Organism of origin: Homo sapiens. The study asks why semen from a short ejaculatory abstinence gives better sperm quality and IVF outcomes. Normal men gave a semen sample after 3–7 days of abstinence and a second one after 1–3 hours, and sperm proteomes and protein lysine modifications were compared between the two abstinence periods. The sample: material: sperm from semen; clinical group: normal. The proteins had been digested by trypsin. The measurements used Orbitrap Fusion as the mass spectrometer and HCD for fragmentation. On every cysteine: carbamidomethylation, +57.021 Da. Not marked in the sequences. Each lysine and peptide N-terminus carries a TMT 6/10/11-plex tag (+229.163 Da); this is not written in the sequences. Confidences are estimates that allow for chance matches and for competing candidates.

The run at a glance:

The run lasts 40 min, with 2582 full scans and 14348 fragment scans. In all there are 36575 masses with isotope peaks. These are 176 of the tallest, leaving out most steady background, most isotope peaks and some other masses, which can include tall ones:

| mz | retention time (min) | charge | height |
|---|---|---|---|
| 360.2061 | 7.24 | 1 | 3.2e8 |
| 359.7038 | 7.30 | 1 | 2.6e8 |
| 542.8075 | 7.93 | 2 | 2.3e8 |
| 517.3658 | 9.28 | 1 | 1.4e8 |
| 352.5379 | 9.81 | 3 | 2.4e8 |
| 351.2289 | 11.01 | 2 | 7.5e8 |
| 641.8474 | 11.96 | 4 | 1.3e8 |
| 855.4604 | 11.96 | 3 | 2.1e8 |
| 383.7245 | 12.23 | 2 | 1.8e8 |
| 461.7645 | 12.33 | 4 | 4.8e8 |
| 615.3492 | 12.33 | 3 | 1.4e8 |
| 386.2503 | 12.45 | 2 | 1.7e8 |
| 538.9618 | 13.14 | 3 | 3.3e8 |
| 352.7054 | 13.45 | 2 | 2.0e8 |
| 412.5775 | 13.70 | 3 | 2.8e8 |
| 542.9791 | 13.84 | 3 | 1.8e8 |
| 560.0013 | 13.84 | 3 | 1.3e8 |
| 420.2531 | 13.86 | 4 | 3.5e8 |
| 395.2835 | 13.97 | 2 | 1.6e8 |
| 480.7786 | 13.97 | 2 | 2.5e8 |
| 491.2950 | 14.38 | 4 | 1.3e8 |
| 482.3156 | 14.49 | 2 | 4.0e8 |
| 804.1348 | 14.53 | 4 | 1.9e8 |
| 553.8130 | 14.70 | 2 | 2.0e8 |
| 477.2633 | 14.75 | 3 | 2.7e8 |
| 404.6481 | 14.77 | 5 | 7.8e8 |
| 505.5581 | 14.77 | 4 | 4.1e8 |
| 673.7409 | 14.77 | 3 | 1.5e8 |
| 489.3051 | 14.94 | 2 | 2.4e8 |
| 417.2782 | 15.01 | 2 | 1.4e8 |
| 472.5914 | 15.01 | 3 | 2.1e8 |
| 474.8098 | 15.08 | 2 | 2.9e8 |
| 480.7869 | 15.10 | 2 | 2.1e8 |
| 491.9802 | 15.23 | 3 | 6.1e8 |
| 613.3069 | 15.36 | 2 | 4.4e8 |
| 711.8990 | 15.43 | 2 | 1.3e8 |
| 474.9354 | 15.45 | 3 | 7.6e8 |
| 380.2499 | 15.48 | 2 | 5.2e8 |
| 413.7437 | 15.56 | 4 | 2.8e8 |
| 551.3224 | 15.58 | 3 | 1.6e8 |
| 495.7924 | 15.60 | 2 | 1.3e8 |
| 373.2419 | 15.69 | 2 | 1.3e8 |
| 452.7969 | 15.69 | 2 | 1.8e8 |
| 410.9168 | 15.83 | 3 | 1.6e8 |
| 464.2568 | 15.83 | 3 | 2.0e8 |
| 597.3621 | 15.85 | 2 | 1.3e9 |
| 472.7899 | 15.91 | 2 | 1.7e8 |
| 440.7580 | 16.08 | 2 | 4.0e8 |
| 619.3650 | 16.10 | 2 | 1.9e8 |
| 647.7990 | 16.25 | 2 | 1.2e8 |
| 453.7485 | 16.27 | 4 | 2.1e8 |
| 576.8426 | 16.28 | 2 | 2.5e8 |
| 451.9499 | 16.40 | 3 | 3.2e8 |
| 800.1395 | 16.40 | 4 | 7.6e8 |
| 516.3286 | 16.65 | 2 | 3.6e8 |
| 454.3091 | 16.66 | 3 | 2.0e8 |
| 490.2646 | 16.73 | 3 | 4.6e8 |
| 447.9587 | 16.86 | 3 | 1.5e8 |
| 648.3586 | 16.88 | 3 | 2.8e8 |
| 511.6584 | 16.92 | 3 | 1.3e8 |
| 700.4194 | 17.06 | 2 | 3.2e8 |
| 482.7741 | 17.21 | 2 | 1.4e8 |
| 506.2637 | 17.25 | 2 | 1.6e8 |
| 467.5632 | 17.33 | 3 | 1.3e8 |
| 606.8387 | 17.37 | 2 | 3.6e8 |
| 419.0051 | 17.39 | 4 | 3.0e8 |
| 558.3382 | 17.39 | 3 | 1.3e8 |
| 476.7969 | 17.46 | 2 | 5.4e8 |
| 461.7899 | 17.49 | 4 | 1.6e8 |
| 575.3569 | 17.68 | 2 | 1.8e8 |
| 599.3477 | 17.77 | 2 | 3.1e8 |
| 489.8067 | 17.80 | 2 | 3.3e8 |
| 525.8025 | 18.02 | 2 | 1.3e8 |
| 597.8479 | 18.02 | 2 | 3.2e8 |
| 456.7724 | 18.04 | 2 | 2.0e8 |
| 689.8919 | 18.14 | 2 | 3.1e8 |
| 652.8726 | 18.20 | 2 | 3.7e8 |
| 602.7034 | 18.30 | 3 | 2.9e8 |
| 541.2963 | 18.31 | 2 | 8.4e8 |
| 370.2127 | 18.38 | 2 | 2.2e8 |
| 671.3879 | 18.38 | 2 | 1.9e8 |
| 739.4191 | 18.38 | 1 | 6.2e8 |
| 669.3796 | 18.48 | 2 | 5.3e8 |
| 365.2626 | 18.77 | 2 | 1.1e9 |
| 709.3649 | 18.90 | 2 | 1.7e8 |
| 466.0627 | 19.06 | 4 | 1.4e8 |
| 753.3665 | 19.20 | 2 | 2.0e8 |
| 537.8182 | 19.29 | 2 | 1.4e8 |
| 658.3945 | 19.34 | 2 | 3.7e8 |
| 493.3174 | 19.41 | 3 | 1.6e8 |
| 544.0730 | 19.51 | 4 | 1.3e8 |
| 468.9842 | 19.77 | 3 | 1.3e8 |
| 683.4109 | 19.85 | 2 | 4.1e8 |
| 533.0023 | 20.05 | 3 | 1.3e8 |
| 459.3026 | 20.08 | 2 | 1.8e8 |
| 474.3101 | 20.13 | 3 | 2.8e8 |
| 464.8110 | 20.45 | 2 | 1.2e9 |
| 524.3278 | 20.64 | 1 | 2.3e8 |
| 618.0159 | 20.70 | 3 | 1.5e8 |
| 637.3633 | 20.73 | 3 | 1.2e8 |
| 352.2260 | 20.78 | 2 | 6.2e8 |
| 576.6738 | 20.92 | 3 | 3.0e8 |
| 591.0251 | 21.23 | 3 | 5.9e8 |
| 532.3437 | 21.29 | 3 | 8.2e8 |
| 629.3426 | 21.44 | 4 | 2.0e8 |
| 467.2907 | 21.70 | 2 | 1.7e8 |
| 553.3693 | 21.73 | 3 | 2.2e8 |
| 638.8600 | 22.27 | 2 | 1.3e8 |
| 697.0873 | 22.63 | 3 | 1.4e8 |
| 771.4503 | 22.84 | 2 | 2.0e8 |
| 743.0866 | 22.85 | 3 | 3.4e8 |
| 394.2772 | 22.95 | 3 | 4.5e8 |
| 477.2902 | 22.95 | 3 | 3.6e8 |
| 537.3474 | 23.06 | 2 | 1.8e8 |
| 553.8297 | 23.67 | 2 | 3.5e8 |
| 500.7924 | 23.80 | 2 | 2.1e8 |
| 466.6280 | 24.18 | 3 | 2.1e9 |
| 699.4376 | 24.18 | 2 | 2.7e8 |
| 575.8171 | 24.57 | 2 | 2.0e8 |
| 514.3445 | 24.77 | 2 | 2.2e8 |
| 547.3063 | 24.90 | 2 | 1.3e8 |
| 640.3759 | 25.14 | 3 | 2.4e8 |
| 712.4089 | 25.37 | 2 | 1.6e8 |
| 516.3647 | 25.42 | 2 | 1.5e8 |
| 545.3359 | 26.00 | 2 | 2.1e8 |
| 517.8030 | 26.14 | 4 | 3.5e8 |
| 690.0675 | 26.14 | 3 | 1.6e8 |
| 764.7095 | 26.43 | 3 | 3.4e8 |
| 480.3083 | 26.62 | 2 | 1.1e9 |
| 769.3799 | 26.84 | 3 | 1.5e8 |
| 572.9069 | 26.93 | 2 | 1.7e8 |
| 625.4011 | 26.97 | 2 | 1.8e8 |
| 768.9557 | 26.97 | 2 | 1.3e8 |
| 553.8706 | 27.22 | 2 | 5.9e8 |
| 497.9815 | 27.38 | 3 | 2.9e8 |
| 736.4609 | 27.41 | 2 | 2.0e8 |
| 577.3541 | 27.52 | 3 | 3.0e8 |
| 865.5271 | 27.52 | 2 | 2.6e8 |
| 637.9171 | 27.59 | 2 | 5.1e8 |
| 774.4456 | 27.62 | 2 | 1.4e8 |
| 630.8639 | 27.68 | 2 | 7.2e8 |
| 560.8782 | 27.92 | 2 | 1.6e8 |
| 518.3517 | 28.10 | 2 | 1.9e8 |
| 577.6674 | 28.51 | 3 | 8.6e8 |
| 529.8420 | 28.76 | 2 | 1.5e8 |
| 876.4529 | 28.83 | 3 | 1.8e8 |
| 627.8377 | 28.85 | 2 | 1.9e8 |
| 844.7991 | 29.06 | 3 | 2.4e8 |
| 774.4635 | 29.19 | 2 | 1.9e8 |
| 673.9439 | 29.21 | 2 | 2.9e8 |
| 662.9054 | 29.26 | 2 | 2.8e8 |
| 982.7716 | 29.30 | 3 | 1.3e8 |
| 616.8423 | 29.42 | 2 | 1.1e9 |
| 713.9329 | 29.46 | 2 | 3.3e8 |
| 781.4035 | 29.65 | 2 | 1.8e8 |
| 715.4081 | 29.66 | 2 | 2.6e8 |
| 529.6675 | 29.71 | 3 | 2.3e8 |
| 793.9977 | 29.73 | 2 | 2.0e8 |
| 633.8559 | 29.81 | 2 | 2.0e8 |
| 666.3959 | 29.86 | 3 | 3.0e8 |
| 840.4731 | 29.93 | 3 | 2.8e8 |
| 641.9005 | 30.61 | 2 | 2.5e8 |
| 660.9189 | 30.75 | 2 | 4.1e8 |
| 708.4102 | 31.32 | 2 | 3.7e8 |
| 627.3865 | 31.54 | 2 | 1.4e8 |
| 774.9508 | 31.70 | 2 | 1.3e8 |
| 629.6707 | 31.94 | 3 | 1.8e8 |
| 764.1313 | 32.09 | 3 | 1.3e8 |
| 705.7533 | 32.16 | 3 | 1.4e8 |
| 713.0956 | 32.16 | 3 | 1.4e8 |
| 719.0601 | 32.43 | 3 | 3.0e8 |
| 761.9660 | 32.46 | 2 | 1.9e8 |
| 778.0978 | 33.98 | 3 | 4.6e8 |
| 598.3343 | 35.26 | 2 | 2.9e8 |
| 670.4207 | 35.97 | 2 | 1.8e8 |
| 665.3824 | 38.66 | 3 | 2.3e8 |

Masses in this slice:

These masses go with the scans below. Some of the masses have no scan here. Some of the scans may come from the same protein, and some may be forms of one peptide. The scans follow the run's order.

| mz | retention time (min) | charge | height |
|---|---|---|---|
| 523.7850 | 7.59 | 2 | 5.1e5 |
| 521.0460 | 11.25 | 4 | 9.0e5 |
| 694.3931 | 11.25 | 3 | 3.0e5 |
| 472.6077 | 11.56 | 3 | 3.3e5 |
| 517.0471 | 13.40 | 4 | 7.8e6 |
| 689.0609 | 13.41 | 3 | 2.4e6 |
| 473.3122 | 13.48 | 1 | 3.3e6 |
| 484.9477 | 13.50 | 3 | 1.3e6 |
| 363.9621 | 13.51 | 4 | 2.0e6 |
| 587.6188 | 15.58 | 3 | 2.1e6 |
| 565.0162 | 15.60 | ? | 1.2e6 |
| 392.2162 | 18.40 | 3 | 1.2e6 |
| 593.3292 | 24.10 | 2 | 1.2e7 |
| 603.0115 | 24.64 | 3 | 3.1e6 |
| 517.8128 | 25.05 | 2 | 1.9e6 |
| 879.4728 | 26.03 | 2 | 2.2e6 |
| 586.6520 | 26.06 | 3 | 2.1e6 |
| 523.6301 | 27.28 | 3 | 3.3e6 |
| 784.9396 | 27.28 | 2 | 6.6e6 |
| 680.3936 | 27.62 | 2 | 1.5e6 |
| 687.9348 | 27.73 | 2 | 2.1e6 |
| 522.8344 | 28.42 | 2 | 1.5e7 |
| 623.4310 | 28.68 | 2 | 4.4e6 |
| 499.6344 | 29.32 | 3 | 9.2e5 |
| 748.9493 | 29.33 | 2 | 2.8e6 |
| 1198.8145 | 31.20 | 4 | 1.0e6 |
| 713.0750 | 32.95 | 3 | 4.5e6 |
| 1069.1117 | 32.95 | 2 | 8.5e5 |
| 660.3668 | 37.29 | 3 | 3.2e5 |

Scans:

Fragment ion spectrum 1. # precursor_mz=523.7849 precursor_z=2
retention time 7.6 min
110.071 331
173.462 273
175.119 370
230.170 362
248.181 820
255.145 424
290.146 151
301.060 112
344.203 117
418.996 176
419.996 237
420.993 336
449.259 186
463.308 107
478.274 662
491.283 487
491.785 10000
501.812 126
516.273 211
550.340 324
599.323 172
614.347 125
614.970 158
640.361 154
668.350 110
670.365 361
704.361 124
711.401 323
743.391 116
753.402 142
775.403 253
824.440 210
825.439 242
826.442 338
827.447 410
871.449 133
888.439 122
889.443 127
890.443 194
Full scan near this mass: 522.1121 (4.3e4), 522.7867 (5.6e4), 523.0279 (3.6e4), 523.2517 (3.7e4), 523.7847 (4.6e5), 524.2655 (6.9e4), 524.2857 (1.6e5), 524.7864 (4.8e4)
Ion assignments:
175.12: y1
599.32: y6
670.37: y7
704.36: b5
775.40: b6
255.15: y2-NH3
640.36: b5-CH4SO
711.40: b6-CH4SO
491.28: a3
491.79: prec-CH4SO²⁺
230.17: cleaved tag
Proposed sequence: M[+15.9949]AAQGAPR (prob. 90%)

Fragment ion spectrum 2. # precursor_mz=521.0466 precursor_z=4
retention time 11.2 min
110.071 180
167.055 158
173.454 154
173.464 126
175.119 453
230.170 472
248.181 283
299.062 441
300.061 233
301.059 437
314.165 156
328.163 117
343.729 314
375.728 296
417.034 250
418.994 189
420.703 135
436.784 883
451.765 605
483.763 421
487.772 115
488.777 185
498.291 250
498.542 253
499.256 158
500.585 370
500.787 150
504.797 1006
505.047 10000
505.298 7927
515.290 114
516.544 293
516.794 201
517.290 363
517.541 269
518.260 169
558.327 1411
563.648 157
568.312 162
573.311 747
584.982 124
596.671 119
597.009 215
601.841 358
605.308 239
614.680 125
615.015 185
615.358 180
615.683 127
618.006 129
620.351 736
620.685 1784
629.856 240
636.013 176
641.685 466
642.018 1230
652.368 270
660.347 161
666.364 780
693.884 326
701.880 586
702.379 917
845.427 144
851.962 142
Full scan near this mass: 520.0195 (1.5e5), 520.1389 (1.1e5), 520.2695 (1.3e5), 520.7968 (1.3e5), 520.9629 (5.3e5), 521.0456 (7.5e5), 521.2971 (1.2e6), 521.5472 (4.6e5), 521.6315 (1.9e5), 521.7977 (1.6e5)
Ion assignments:
175.12: y1
375.73: y4²⁺
483.76: y6²⁺
605.31: y8²⁺
584.98: y11³⁺
436.78: b4²⁺
558.33: b6²⁺
601.84: b7²⁺
666.36: b8²⁺
701.88: b9²⁺
343.73: y4-CH4SO²⁺
451.77: y6-CH4SO²⁺
573.31: y8-CH4SO²⁺
505.05: prec-CH4SO⁴⁺
516.54: prec-H2O⁴⁺
516.79: prec-NH3⁴⁺
230.17: cleaved tag
505.30: prec-CH4SO⁴⁺ 13C
702.38: b9²⁺ 13C
Proposed sequence: VKADQDSEAM[+15.9949]KR (prob. 90%)

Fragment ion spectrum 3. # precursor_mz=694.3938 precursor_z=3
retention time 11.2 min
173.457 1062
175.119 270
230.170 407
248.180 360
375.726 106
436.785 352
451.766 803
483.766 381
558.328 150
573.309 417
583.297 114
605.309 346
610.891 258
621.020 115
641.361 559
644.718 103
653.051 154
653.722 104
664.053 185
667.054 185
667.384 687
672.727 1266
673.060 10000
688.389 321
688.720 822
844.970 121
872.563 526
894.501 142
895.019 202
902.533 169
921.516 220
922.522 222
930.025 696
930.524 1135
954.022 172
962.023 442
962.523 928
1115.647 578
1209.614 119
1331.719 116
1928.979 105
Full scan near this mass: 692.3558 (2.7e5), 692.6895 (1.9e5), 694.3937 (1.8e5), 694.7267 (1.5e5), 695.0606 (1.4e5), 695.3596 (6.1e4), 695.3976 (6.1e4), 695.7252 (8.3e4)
Same neutral mass as scan 2, in a different charge state and at about the same time. The peaks in common include that scan's b4²⁺, b6²⁺, y1, y4²⁺, y6²⁺ and y8²⁺.
Ion assignments:
175.12: y1
375.73: y4²⁺
483.77: y6²⁺
1209.61: y8
605.31: y8²⁺
872.56: b4
436.79: b4²⁺
1115.65: b6
558.33: b6²⁺
1331.72: b8
954.02: b11²⁺
451.77: y6-CH4SO²⁺
573.31: y8-CH4SO²⁺
673.06: prec-CH4SO³⁺
688.39: prec-H2O³⁺
688.72: prec-NH3³⁺
230.17: cleaved tag
Proposed sequence: VKADQDSEAM[+15.9949]KR (prob. 90%)

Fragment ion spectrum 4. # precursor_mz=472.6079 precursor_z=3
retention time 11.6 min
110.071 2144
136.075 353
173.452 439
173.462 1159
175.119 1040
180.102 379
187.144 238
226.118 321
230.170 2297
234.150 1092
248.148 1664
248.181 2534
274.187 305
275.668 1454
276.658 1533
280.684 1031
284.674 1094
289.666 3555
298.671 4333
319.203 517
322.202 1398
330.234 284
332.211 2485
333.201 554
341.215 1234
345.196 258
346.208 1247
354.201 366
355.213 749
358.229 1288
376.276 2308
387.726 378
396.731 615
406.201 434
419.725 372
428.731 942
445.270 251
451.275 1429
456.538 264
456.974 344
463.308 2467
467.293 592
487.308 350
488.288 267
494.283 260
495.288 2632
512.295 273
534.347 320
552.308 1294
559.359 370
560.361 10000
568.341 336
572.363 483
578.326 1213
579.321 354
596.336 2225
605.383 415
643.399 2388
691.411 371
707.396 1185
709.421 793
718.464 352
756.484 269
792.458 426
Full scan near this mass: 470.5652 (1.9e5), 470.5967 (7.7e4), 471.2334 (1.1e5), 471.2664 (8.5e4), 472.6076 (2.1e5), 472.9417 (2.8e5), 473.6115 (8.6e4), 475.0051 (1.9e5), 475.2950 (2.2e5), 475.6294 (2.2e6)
Ion assignments:
376.28: y1
463.31: y2
560.36: y3
280.68: y3²⁺
707.40: y4
354.20: y4²⁺
358.23: b1
495.29: b2
248.15: b2²⁺
596.34: b3
298.67: b3²⁺
709.42: b4
355.21: b4²⁺
428.73: b5²⁺
643.40: y4-CH4SO
322.20: y4-CH4SO²⁺
345.20: y4-H2O²⁺
756.48: y5-CH4SO
578.33: b3-H2O
289.67: b3-H2O²⁺
691.41: b4-H2O
346.21: b4-H2O²⁺
792.46: b5-CH4SO
419.73: b5-H2O²⁺
330.23: a1
467.29: a2
568.34: a3
451.28: prec-CH4SO³⁺
110.07: Imm-H
230.17: cleaved tag
Proposed sequence: QHTIM[+15.9949]PSK (prob. 99%)

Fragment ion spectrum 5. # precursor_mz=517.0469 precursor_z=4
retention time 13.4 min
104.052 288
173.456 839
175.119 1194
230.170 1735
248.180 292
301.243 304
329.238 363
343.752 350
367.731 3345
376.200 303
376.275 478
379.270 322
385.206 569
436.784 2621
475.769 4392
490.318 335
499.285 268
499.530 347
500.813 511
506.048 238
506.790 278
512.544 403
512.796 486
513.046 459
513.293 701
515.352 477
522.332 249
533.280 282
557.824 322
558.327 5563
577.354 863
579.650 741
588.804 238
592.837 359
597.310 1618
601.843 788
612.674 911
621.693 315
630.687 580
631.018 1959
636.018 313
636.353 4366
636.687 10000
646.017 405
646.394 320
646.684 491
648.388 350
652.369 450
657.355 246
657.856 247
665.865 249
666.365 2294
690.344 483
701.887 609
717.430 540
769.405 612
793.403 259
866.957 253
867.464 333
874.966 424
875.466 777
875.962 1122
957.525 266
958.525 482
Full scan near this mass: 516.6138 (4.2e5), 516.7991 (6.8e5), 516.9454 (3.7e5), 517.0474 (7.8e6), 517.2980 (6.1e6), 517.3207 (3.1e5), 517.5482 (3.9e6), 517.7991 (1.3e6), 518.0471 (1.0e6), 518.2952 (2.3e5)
Against scan 2, this peptide measures about 16.00 Da lighter. Shared peaks include that scan's b4²⁺, b6²⁺, b7²⁺, b8²⁺, b9²⁺ and y1. Shifted by that mass, divided by the ion's charge: that scan's y4²⁺ to 367.73, y6²⁺ to 475.77, y8²⁺ to 597.31, y11³⁺ to 579.65.
Ion assignments:
175.12: y1
367.73: y4²⁺
475.77: y6²⁺
533.28: y7²⁺
597.31: y8²⁺
690.34: y10²⁺
579.65: y11³⁺
329.24: b1
343.75: b2²⁺
379.27: b3²⁺
436.78: b4²⁺
500.81: b5²⁺
558.33: b6²⁺
601.84: b7²⁺
666.37: b8²⁺
701.89: b9²⁺
631.02: b11³⁺
515.35: y2-NH3
646.39: y3-NH3
717.43: y4-NH3
592.84: b7-H2O²⁺
657.36: b8-H2O²⁺
657.86: b8-NH3²⁺
301.24: a1
512.54: prec-H2O⁴⁺
512.80: prec-NH3⁴⁺
104.05: Imm-M
230.17: cleaved tag
513.05: prec-NH3⁴⁺ 13C
513.29: prec-NH3⁴⁺ 13C2
Proposed sequence: VKADQDSEAMKR (prob. 99%)

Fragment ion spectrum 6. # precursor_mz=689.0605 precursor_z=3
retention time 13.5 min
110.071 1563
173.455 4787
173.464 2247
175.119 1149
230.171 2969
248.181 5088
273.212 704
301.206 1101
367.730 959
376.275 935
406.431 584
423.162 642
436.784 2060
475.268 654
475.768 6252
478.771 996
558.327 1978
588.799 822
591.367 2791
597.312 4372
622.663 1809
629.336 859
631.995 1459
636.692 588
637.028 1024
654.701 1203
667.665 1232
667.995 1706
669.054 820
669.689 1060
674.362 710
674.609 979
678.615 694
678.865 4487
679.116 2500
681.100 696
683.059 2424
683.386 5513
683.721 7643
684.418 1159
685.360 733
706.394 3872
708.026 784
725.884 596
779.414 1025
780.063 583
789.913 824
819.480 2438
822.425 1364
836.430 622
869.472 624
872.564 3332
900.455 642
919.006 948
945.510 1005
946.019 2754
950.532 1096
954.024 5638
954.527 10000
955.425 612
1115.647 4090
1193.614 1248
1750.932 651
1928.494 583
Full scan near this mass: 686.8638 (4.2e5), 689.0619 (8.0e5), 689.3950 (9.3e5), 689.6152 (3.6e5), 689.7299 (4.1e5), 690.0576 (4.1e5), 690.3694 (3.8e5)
Same neutral mass as scan 5, in a different charge state and at about the same time. The peaks in common include that scan's b4²⁺, b6²⁺, y1, y4²⁺, y6²⁺ and y8²⁺.
Ion assignments:
175.12: y1
367.73: y4²⁺
950.53: y6
475.77: y6²⁺
1193.61: y8
597.31: y8²⁺
872.56: b4
436.78: b4²⁺
1115.65: b6
558.33: b6²⁺
946.02: b11²⁺
588.80: y8-NH3²⁺
683.06: prec-H2O³⁺
683.39: prec-NH3³⁺
230.17: cleaved tag
683.72: prec-NH3³⁺ 13C
Proposed sequence: VKADQDSEAMKR (prob. 90%)

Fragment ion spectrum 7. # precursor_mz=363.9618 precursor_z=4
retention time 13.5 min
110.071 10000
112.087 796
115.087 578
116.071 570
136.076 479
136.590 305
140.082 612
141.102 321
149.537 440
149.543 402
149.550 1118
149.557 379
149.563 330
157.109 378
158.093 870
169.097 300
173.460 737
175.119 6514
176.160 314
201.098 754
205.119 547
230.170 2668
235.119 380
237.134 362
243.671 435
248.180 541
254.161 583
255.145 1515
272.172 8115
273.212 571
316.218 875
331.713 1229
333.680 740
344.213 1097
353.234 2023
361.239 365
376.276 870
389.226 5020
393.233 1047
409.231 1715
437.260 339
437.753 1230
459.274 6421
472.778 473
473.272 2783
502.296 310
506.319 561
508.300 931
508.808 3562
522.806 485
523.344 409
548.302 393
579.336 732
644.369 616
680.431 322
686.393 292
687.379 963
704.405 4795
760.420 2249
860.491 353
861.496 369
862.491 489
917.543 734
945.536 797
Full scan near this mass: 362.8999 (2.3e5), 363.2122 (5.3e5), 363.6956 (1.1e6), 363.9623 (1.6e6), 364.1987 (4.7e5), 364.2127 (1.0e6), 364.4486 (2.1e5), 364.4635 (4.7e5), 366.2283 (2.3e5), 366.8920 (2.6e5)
Ion assignments:
175.12: y1
272.17: y2
136.59: y2²⁺
409.23: y3
205.12: y3²⁺
508.30: y4
579.34: y5
393.23: b1
506.32: b2
331.71: b3²⁺
389.23: b4²⁺
437.75: b5²⁺
945.54: b6
473.27: b6²⁺
522.81: b7²⁺
157.11: y1-H2O
158.09: y1-NH3
254.16: y2-H2O
255.15: y2-NH3
760.42: b4-NH3
917.54: a6
141.10: internal PA-CO
169.10: internal PA
235.12: internal HP
237.13: internal VH
110.07: Imm-H
112.09: Imm-R-NH3
136.08: Imm-Y
230.17: cleaved tag
Proposed sequence: YLRDPAVHPR (prob. 99%)

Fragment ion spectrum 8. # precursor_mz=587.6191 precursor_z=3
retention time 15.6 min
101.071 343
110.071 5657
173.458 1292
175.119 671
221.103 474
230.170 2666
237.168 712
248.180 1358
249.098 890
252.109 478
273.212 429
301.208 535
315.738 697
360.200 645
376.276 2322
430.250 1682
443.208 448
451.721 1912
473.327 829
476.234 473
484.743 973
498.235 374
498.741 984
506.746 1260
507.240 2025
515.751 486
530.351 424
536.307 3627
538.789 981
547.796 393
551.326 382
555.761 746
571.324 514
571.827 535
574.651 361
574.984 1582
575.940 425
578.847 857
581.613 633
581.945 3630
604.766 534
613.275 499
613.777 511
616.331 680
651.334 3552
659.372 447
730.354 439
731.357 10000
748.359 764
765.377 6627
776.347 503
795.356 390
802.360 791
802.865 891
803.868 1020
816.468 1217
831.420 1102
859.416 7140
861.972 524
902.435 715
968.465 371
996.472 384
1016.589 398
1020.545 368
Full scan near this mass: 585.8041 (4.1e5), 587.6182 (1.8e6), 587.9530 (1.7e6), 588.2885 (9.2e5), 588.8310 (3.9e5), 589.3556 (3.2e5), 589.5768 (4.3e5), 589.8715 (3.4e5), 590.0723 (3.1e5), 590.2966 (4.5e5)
Ion assignments:
376.28: y1
536.31: y2
651.33: y3
765.38: y4
902.44: y5
451.72: y5²⁺
515.75: y6²⁺
301.21: b1
430.25: b2
616.33: b3
731.36: b4
859.42: b5
996.47: b6
498.74: b6²⁺
555.76: b7²⁺
613.28: b8²⁺
443.21: y5-NH3²⁺
506.75: y6-H2O²⁺
507.24: y6-NH3²⁺
604.77: b8-NH3²⁺
273.21: a1
831.42: a5
581.61: prec-H2O³⁺
581.95: prec-NH3³⁺
252.11: internal HN
101.07: Imm-Q
110.07: Imm-H
230.17: cleaved tag
613.78: b8²⁺ 13C
Proposed sequence: AEWDQHNDCK (prob. 99%)

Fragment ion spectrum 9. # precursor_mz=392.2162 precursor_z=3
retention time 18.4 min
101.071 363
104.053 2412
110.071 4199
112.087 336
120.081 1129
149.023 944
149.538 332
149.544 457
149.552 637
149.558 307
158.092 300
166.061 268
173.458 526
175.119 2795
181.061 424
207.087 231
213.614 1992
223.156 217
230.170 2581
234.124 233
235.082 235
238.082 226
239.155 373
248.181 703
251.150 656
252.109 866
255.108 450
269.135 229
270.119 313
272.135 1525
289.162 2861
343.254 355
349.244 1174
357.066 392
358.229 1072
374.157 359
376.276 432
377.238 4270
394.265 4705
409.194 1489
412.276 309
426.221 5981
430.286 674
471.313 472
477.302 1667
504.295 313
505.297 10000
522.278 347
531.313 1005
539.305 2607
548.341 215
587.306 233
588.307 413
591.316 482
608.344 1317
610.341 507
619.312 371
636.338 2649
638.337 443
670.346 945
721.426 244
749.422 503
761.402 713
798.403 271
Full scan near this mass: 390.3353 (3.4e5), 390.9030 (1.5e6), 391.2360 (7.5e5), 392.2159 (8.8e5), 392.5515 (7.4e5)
Ion assignments:
175.12: y1
289.16: y2
426.22: y3
213.61: y3²⁺
539.31: y4
670.35: y5
798.40: y6
377.24: b1
505.30: b2
636.34: b3
749.42: b4
158.09: y1-NH3
272.14: y2-NH3
409.19: y3-NH3
522.28: y4-NH3
619.31: b3-NH3
349.24: a1
477.30: a2
608.34: a3
721.43: a4
223.16: internal LH-CO
251.15: internal LH
252.11: internal HN
101.07: Imm-Q
104.05: Imm-M
110.07: Imm-H
112.09: Imm-R-NH3
120.08: Imm-F
230.17: cleaved tag
Proposed sequence: FQMLHNR (prob. 99%)

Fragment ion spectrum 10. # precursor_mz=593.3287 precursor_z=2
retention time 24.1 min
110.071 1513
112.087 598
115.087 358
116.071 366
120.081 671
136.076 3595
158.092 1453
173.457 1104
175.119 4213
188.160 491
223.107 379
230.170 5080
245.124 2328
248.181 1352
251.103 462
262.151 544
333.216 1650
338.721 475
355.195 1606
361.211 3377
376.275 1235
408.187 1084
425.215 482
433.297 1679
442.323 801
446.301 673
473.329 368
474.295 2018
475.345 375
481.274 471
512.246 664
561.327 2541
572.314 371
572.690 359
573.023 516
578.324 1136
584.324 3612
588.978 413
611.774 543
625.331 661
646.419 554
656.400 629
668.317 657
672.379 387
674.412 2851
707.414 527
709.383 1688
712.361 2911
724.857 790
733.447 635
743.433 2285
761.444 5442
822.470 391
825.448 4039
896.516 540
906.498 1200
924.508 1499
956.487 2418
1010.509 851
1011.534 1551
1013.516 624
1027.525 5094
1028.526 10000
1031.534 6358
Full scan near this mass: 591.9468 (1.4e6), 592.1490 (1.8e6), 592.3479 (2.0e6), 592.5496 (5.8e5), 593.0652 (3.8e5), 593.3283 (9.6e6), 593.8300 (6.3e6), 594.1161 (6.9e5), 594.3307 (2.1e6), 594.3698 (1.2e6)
Ion assignments:
175.12: y1
262.15: y2
425.22: y3
512.25: y4
625.33: y5
712.36: y6
825.45: y7
361.21: b1
474.30: b2
561.33: b3
674.41: b4
761.44: b5
924.51: b6
1011.53: b7
158.09: y1-NH3
245.12: y2-NH3
408.19: y3-NH3
656.40: b4-H2O
743.43: b5-H2O
906.50: b6-H2O
333.22: a1
446.30: a2
646.42: a4
733.45: a5
896.52: a6
584.32: prec-H2O²⁺
223.11: internal SY-CO
251.10: internal SY
112.09: Imm-R-NH3
136.08: Imm-Y
230.17: cleaved tag
Proposed sequence: MISLSYSR (prob. 99%)

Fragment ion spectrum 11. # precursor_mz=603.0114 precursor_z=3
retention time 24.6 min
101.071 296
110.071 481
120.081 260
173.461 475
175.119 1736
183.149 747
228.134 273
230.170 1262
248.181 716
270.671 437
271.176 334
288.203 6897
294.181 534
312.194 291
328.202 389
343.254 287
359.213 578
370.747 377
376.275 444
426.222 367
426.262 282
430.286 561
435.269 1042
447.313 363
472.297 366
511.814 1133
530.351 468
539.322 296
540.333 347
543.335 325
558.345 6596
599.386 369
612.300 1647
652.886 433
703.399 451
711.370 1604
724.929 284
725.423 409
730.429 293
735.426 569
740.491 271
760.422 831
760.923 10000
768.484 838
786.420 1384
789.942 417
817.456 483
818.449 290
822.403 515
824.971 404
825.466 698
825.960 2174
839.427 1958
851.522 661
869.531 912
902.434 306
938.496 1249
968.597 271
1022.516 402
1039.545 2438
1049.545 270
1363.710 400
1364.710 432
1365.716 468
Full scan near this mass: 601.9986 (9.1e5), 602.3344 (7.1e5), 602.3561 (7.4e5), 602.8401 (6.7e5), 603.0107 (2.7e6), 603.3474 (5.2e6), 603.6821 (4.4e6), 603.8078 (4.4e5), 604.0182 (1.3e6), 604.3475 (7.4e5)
Ion assignments:
175.12: y1
426.22: y3
612.30: y4
711.37: y5
839.43: y6
938.50: y7
1039.55: y8
343.25: b1
430.29: b2
558.35: b3
768.48: b5
869.53: b6
968.60: b7
822.40: y6-NH3
1022.52: y8-NH3
540.33: b3-H2O
851.52: b6-H2O
530.35: a3
740.49: a5
294.18: internal PIT-H2O
312.19: internal PIT
539.32: internal PITVQ
101.07: Imm-Q
110.07: Imm-H
230.17: cleaved tag
Proposed sequence: LSQPITVQVWNHR (prob. 99%)

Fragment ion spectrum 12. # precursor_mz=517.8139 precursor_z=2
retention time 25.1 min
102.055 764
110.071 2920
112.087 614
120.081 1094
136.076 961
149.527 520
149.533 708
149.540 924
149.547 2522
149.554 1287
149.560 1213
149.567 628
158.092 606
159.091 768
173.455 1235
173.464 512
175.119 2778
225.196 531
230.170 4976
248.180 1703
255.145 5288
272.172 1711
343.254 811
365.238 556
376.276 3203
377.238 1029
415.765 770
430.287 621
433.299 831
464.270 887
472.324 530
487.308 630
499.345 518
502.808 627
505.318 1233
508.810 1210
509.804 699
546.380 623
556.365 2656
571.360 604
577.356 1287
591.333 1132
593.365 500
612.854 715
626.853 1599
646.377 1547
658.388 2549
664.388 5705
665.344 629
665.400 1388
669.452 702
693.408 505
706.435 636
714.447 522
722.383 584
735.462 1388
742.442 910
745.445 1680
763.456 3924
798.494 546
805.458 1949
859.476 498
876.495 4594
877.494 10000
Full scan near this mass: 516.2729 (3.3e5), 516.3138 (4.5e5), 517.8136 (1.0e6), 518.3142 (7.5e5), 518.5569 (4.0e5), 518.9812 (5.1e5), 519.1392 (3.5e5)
Ion assignments:
175.12: y1
272.17: y2
571.36: y5
658.39: y6
377.24: b1
464.27: b2
577.36: b3
664.39: b4
763.46: b5
158.09: y1-NH3
255.15: y2-NH3
646.38: b4-H2O
745.45: b5-H2O
735.46: a5
508.81: prec-H2O²⁺
112.09: Imm-R-NH3
120.08: Imm-F
230.17: cleaved tag
Proposed sequence: FSLSVPR (prob. 99%)

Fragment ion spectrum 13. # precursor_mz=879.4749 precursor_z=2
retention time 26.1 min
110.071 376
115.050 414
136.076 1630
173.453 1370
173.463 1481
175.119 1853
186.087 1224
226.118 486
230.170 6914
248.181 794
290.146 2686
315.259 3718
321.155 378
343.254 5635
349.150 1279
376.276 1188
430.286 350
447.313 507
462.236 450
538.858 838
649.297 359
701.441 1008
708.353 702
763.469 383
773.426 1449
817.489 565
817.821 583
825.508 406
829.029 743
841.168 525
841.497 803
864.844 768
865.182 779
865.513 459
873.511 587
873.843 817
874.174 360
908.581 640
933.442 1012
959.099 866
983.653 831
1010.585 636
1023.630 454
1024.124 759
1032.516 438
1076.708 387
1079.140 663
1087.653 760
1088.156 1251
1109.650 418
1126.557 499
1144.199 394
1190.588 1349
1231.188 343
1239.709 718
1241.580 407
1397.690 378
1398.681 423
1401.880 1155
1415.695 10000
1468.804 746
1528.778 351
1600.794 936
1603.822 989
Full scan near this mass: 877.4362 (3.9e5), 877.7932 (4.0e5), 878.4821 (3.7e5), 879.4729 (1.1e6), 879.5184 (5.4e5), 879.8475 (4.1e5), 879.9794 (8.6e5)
Ion assignments:
175.12: y1
290.15: y2
649.30: y5
933.44: y8
1032.52: y9
1190.59: y11
1415.70: y13
708.35: y13²⁺
343.25: b1
825.51: b6
1010.59: b8
1109.65: b9
1468.80: b12
1397.69: y13-H2O
1398.68: y13-NH3
315.26: a1
186.09: internal QG
226.12: internal PQ
230.17: cleaved tag
Proposed sequence: IPQGTVGQVMLDDR (prob. 99%)

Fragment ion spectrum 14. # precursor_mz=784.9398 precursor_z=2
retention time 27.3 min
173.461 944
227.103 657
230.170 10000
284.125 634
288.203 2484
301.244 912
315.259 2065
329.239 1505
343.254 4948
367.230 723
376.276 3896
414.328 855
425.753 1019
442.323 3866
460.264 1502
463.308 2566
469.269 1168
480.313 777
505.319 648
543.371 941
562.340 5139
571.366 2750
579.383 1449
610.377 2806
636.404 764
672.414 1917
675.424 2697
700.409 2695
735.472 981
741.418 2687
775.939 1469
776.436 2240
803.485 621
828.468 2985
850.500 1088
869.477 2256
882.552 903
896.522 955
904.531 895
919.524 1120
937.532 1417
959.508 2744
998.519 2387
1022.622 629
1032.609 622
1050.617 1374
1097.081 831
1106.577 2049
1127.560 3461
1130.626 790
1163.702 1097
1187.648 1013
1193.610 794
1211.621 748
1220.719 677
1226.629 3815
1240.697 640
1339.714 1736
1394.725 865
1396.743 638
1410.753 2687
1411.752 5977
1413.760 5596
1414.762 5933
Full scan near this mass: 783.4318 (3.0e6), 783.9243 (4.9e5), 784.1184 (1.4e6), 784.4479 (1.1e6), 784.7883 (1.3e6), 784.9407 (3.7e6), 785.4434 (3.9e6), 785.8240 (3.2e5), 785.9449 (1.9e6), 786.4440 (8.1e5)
Ion assignments:
376.28: y1
463.31: y2
610.38: y3
741.42: y4
869.48: y5
998.52: y6
1127.56: y7
1226.63: y8
343.25: b1
442.32: b2
571.37: b3
700.41: b4
828.47: b5
959.51: b6
1106.58: b7
1193.61: b8
315.26: a1
414.33: a2
543.37: a3
672.41: a4
775.94: prec-H2O²⁺
776.44: prec-NH3²⁺
230.17: cleaved tag
Proposed sequence: LVEEQMFSK (prob. 99%)

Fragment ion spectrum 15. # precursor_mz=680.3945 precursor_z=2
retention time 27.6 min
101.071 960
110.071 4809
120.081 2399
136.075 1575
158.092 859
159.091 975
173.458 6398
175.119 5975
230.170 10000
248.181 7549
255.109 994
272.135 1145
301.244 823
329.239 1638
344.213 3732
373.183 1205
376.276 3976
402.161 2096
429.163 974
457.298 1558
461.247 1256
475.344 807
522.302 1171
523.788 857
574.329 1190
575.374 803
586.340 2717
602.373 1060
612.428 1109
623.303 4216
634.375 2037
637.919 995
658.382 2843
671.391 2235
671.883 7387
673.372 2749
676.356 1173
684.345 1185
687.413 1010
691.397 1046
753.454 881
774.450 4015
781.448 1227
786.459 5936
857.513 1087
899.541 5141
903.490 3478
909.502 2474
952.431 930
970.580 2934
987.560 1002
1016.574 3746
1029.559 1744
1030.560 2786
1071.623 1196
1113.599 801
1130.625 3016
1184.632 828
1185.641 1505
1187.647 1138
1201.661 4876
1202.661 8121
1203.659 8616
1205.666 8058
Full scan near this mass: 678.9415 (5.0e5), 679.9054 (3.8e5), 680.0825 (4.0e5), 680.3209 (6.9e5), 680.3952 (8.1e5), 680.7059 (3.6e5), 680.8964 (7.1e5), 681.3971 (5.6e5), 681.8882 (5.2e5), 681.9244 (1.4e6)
Ion assignments:
175.12: y1
461.25: y4
574.33: y5
687.41: y6
774.45: y7
903.49: y8
1016.57: y9
344.21: b1
457.30: b2
586.34: b3
673.37: b4
786.46: b5
899.54: b6
970.58: b7
1071.62: b8
158.09: y1-NH3
272.14: y2-NH3
373.18: y3-NH3
671.39: prec-H2O²⁺
671.88: prec-NH3²⁺
230.17: cleaved tag
Proposed sequence: NLESLLATNR (prob. 99%)

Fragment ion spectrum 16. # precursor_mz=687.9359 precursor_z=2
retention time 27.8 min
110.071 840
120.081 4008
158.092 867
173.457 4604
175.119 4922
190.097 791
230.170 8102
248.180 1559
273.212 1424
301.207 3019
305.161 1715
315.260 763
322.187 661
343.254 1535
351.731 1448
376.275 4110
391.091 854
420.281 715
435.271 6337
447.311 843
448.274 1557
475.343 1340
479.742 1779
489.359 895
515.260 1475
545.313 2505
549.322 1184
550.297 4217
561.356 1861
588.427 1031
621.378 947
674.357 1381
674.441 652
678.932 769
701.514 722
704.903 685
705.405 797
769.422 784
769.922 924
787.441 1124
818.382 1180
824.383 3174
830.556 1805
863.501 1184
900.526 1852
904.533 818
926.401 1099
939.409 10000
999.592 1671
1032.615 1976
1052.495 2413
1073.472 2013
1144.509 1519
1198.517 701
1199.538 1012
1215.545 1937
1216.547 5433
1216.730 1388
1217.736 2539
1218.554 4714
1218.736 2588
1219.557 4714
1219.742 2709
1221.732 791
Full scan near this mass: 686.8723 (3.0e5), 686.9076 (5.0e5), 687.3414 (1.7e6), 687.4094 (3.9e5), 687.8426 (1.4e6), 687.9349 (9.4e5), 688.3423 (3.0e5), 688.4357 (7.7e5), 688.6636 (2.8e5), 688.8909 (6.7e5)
Ion assignments:
376.28: y1
475.34: y2
588.43: y3
701.51: y4
830.56: y5
1032.62: y7
343.25: b1
545.31: b3
674.36: b4
787.44: b5
900.53: b6
999.59: b7
769.42: b5-H2O
315.26: a1
678.93: prec-H2O²⁺
230.17: cleaved tag
Proposed sequence: LSDELLVK (prob. 99%)
Another precursor seems to contribute: AFTCDDLFR (2+, m/z 687.34): y1 175.12, y2 322.19, y3 435.27, b2 448.27, b3 549.32, y4 550.30, b5 824.38, y7 926.40, b6 939.41, b7 1052.50, y8 1073.47

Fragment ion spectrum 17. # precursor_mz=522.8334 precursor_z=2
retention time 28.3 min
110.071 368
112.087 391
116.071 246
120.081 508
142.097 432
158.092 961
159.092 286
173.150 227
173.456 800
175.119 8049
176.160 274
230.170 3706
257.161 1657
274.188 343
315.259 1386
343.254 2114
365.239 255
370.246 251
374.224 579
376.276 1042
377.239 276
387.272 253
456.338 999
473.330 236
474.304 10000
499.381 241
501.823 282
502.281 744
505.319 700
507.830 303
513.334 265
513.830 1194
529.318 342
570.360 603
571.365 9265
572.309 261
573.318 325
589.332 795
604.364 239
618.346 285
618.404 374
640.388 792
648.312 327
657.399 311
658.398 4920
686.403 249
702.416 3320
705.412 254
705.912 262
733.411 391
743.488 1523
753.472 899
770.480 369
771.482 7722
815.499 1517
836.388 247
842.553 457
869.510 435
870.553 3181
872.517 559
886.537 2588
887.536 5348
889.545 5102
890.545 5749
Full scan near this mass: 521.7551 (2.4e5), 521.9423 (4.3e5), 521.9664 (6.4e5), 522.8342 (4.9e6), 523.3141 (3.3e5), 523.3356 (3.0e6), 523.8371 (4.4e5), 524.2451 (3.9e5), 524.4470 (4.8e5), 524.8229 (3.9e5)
Ion assignments:
175.12: y1
274.19: y2
387.27: y3
474.30: y4
589.33: y5
702.42: y6
343.25: b1
456.34: b2
571.37: b3
658.40: b4
771.48: b5
870.55: b6
158.09: y1-NH3
257.16: y2-NH3
370.25: y3-NH3
572.31: y5-NH3
640.39: b4-H2O
753.47: b5-H2O
315.26: a1
743.49: a5
842.55: a6
513.83: prec-H2O²⁺
112.09: Imm-R-NH3
230.17: cleaved tag
Proposed sequence: ILDSLVR (prob. 99%)

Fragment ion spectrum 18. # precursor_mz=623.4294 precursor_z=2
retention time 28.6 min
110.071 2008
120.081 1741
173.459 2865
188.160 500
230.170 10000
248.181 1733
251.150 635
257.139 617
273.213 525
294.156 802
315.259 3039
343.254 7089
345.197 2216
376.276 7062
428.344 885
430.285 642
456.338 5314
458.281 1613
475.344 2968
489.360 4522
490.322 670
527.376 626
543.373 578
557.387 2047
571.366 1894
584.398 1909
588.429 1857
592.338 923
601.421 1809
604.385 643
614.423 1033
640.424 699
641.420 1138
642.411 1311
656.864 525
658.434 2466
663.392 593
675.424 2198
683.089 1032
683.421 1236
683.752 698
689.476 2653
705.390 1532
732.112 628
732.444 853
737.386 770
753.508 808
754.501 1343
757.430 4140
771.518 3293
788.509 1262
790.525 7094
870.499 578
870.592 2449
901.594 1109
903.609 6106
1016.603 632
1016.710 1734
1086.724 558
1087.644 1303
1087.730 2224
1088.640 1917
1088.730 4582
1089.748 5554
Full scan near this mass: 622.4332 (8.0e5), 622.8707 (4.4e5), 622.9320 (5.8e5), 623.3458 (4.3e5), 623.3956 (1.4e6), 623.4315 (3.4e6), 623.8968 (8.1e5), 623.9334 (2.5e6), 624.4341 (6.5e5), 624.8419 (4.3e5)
Ion assignments:
376.28: y1
475.34: y2
588.43: y3
689.48: y4
790.53: y5
903.61: y6
343.25: b1
456.34: b2
557.39: b3
658.43: b4
771.52: b5
870.59: b6
640.42: b4-H2O
753.51: b5-H2O
315.26: a1
428.34: a2
614.42: prec-H2O²⁺
230.17: cleaved tag
Proposed sequence: LITTLVK (prob. 95%)
Another precursor seems to contribute: DLIADLK (2+, m/z 623.39): b2 458.28, y2 489.36, b3 571.37, y3 604.39, y4 675.42, b5 757.43, y5 788.51, y6 901.59

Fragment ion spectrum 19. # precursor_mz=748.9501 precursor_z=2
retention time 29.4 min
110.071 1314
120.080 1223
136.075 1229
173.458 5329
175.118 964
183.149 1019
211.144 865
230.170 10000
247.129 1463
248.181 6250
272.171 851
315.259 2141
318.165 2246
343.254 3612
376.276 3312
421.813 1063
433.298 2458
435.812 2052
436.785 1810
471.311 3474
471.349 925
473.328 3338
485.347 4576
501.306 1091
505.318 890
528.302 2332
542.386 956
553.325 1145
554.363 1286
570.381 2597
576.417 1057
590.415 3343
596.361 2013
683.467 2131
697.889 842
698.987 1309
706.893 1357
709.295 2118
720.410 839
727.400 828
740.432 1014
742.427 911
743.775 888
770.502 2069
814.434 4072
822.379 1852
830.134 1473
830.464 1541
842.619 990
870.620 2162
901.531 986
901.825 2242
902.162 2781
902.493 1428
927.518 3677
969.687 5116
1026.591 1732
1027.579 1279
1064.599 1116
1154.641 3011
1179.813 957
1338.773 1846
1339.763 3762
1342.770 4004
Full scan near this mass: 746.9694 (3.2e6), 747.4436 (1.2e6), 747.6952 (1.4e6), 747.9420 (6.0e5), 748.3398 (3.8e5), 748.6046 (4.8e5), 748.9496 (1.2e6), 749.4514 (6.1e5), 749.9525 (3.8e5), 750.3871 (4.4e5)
Ion assignments:
376.28: y1
433.30: y2
596.36: y3
727.40: y4
814.43: y5
927.52: y6
1026.59: y7
1154.64: y8
343.25: b1
471.31: b2
570.38: b3
683.47: b4
770.50: b5
901.53: b6
1064.60: b7
315.26: a1
542.39: a3
740.43: prec-NH3²⁺
136.08: Imm-Y
230.17: cleaved tag
Proposed sequence: IQVLSMYGK (prob. 99%)

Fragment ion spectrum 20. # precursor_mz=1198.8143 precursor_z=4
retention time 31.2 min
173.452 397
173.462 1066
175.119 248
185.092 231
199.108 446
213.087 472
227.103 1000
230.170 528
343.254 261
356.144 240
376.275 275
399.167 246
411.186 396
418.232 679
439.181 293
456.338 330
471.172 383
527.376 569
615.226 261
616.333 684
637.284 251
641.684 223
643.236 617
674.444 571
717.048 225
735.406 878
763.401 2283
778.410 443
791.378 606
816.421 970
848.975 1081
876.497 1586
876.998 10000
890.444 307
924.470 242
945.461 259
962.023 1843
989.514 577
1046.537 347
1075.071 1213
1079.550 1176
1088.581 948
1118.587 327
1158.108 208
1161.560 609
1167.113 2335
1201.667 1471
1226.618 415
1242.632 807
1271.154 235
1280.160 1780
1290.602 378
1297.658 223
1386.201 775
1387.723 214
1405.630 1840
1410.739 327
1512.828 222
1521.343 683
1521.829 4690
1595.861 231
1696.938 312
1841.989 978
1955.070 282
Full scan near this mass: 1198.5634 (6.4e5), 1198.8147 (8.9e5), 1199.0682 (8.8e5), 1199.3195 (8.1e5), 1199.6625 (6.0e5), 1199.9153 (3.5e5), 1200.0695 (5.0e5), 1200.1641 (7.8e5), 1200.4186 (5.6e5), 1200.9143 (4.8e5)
Ion assignments:
175.12: y1
816.42: y7
945.46: y8
1242.63: y11
1696.94: y13
848.98: y13²⁺
962.02: y15²⁺
641.68: y15³⁺
1075.07: y17²⁺
717.05: y17³⁺
1118.59: y18²⁺
1167.11: y19²⁺
778.41: y19³⁺
1280.16: y21²⁺
1386.20: y23²⁺
924.47: y23³⁺
418.23: b2
616.33: b4
763.40: b5
1046.54: b7
1161.56: b8
1290.60: b9
1405.63: b10
1158.11: y19-H2O²⁺
1271.15: y21-H2O²⁺
735.41: a5
356.14: internal PEE
399.17: internal PWD
411.19: internal PEPS
439.18: internal PDPE
471.17: internal EDPE
615.23: internal PEEDGS
637.28: internal PEPSPE
643.24: internal PWDED
230.17: cleaved tag
Proposed sequence: GMPTFPWDEDPEEDGSPDPEPSPEPEPKPSLEPNTSLER isolated at M+2 (prob. 90%)

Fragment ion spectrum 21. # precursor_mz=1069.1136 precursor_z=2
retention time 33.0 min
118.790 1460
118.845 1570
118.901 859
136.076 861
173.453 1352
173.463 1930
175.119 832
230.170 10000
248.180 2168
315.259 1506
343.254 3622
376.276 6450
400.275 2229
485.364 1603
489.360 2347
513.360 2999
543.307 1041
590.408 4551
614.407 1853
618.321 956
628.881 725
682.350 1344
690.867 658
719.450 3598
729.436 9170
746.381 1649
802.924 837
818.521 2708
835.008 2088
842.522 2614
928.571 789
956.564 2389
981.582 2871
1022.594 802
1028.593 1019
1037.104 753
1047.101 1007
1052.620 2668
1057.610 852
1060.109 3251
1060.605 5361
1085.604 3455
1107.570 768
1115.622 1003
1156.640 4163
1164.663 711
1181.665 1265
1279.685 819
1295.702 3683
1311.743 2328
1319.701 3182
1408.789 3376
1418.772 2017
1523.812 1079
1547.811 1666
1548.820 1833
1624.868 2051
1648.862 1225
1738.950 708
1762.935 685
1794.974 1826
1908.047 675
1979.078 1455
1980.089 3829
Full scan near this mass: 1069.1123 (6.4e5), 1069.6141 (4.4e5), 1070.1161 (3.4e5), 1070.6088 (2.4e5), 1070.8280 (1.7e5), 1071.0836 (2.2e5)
Ion assignments:
376.28: y1
489.36: y2
590.41: y3
719.45: y4
818.52: y5
981.58: y6
1052.62: y7
1181.67: y8
1295.70: y9
1408.79: y10
1523.81: y11
1624.87: y12
1794.97: y14
343.25: b1
400.28: b2
513.36: b3
614.41: b4
729.44: b5
842.52: b6
956.56: b7
1085.60: b8
1156.64: b9
1319.70: b10
1418.77: b11
1547.81: b12
1648.86: b13
315.26: a1
485.36: a3
928.57: a7
1057.61: a8
1060.11: prec-H2O²⁺
1060.61: prec-NH3²⁺
136.08: Imm-Y
230.17: cleaved tag
1548.82: b12 13C
Proposed sequence: LGLTDINEAYVETLK (prob. 99%)

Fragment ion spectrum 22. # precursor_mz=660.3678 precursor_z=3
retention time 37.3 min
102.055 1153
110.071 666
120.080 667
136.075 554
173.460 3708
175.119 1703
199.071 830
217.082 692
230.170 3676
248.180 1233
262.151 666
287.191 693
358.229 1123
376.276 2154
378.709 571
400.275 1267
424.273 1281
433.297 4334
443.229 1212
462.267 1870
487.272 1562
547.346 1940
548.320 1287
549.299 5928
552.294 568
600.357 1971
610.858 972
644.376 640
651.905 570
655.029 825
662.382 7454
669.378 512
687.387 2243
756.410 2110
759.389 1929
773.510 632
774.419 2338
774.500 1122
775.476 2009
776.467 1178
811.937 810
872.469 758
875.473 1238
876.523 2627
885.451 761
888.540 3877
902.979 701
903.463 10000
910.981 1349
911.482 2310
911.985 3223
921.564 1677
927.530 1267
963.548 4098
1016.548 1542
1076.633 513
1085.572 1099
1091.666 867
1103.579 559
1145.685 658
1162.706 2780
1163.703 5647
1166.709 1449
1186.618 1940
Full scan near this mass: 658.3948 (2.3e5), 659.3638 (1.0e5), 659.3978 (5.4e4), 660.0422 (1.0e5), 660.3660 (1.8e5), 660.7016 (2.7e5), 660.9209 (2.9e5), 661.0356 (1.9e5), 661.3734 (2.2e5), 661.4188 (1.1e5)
Ion assignments:
175.12: y1
262.15: y2
462.27: y4
549.30: y5
662.38: y6
876.52: y8
963.55: y9
1076.63: y10
358.23: b1
487.27: b2
600.36: b3
687.39: b4
774.42: b5
903.46: b6
1016.55: b7
1103.58: b8
644.38: y6-H2O
669.38: b4-H2O
756.41: b5-H2O
885.45: b6-H2O
1085.57: b8-H2O
1186.62: b9-H2O
875.47: a6
199.07: internal SE-H2O
217.08: internal SE
102.06: Imm-E
230.17: cleaved tag
Proposed sequence: QELSSELSTLLSSLSR (prob. 99%)
Another precursor seems to contribute: GLFIIDGK (2+, m/z 660.92): y1 376.28, b2 400.28, y2 433.30, b3 547.35, y3 548.32, b5 773.51, b6 888.54, y6 921.56

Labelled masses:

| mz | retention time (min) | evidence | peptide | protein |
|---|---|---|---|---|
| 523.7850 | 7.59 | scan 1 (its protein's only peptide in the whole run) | M[+15.9949]AAQGAPR | PHOSPHO1 (rests on one peptide) |
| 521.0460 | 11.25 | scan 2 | VKADQDSEAM[+15.9949]KR | TLN1 |
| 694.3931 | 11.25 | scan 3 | VKADQDSEAM[+15.9949]KR | TLN1 |
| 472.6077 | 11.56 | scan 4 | QHTIM[+15.9949]PSK | MTAP |
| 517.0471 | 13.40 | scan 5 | VKADQDSEAMKR | TLN1 |
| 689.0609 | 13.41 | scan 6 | VKADQDSEAMKR | TLN1 |
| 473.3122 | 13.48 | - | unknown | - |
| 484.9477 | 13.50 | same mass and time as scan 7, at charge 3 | YLRDPAVHPR | NUP188 |
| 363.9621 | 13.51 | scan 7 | YLRDPAVHPR | NUP188 |
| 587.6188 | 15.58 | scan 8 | AEWDQHNDCK | CFAP53 |
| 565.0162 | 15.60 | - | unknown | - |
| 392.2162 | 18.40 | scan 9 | FQMLHNR | CEP135 |
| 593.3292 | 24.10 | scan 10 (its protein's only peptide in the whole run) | MISLSYSR | PSMD3 (rests on one peptide) |
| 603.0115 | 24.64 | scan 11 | LSQPITVQVWNHR | CAPN5 |
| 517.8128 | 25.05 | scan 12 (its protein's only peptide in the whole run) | FSLSVPR | CDK18 (rests on one peptide) |
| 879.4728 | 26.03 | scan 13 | IPQGTVGQVMLDDR | NUP188 |
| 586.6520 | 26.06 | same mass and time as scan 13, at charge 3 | IPQGTVGQVMLDDR | NUP188 |
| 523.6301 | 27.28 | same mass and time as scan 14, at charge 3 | LVEEQMFSK | CFAP53 |
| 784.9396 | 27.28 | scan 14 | LVEEQMFSK | CFAP53 |
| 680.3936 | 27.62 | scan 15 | NLESLLATNR | CEP135 |
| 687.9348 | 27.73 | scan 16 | LSDELLVK | CEP135 |
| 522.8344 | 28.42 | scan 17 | ILDSLVR | CFAP53 |
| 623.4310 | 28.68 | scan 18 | LITTLVK | NUP188 (or a close relative) |
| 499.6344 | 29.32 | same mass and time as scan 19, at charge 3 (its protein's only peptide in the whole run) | IQVLSMYGK | SLC25A2 (rests on one peptide) |
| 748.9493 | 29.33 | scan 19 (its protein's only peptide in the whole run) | IQVLSMYGK | SLC25A2 (rests on one peptide) |
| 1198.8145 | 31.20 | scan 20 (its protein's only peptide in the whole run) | GMPTFPWDEDPEEDGSPDPEPSPEPEPKPSLEPNTSLER isolated at M+2 | SULT2B1 (rests on one peptide) |
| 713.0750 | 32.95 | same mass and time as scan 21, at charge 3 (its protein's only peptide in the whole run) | LGLTDINEAYVETLK | ATG4B (rests on one peptide) |
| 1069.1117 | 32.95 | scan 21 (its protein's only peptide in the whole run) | LGLTDINEAYVETLK | ATG4B (rests on one peptide) |
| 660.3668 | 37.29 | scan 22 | QELSSELSTLLSSLSR | NUP188 |

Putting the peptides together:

- Scans 7, 13, 18 and 22: 4 peptides of Nucleoporin NUP188 (NUP188, Q5SRE5). These scans cover residues 513-526, 686-692, 1669-1678 and 1685-1700 of its 1749 residues. 1 of the peptides could also come from a close relative.
- Scans 8, 14 and 17: 3 peptides of Cilia- and flagella-associated protein 53 (CFAP53, Q96M91). These scans cover residues 64-80 and 195-203 of its 514 residues.
- Scans 9, 15 and 16: 3 peptides of Centrosomal protein of 135 kDa (CEP135, Q66GS9). These scans cover residues 382-389, 883-889 and 1032-1041 of its 1140 residues.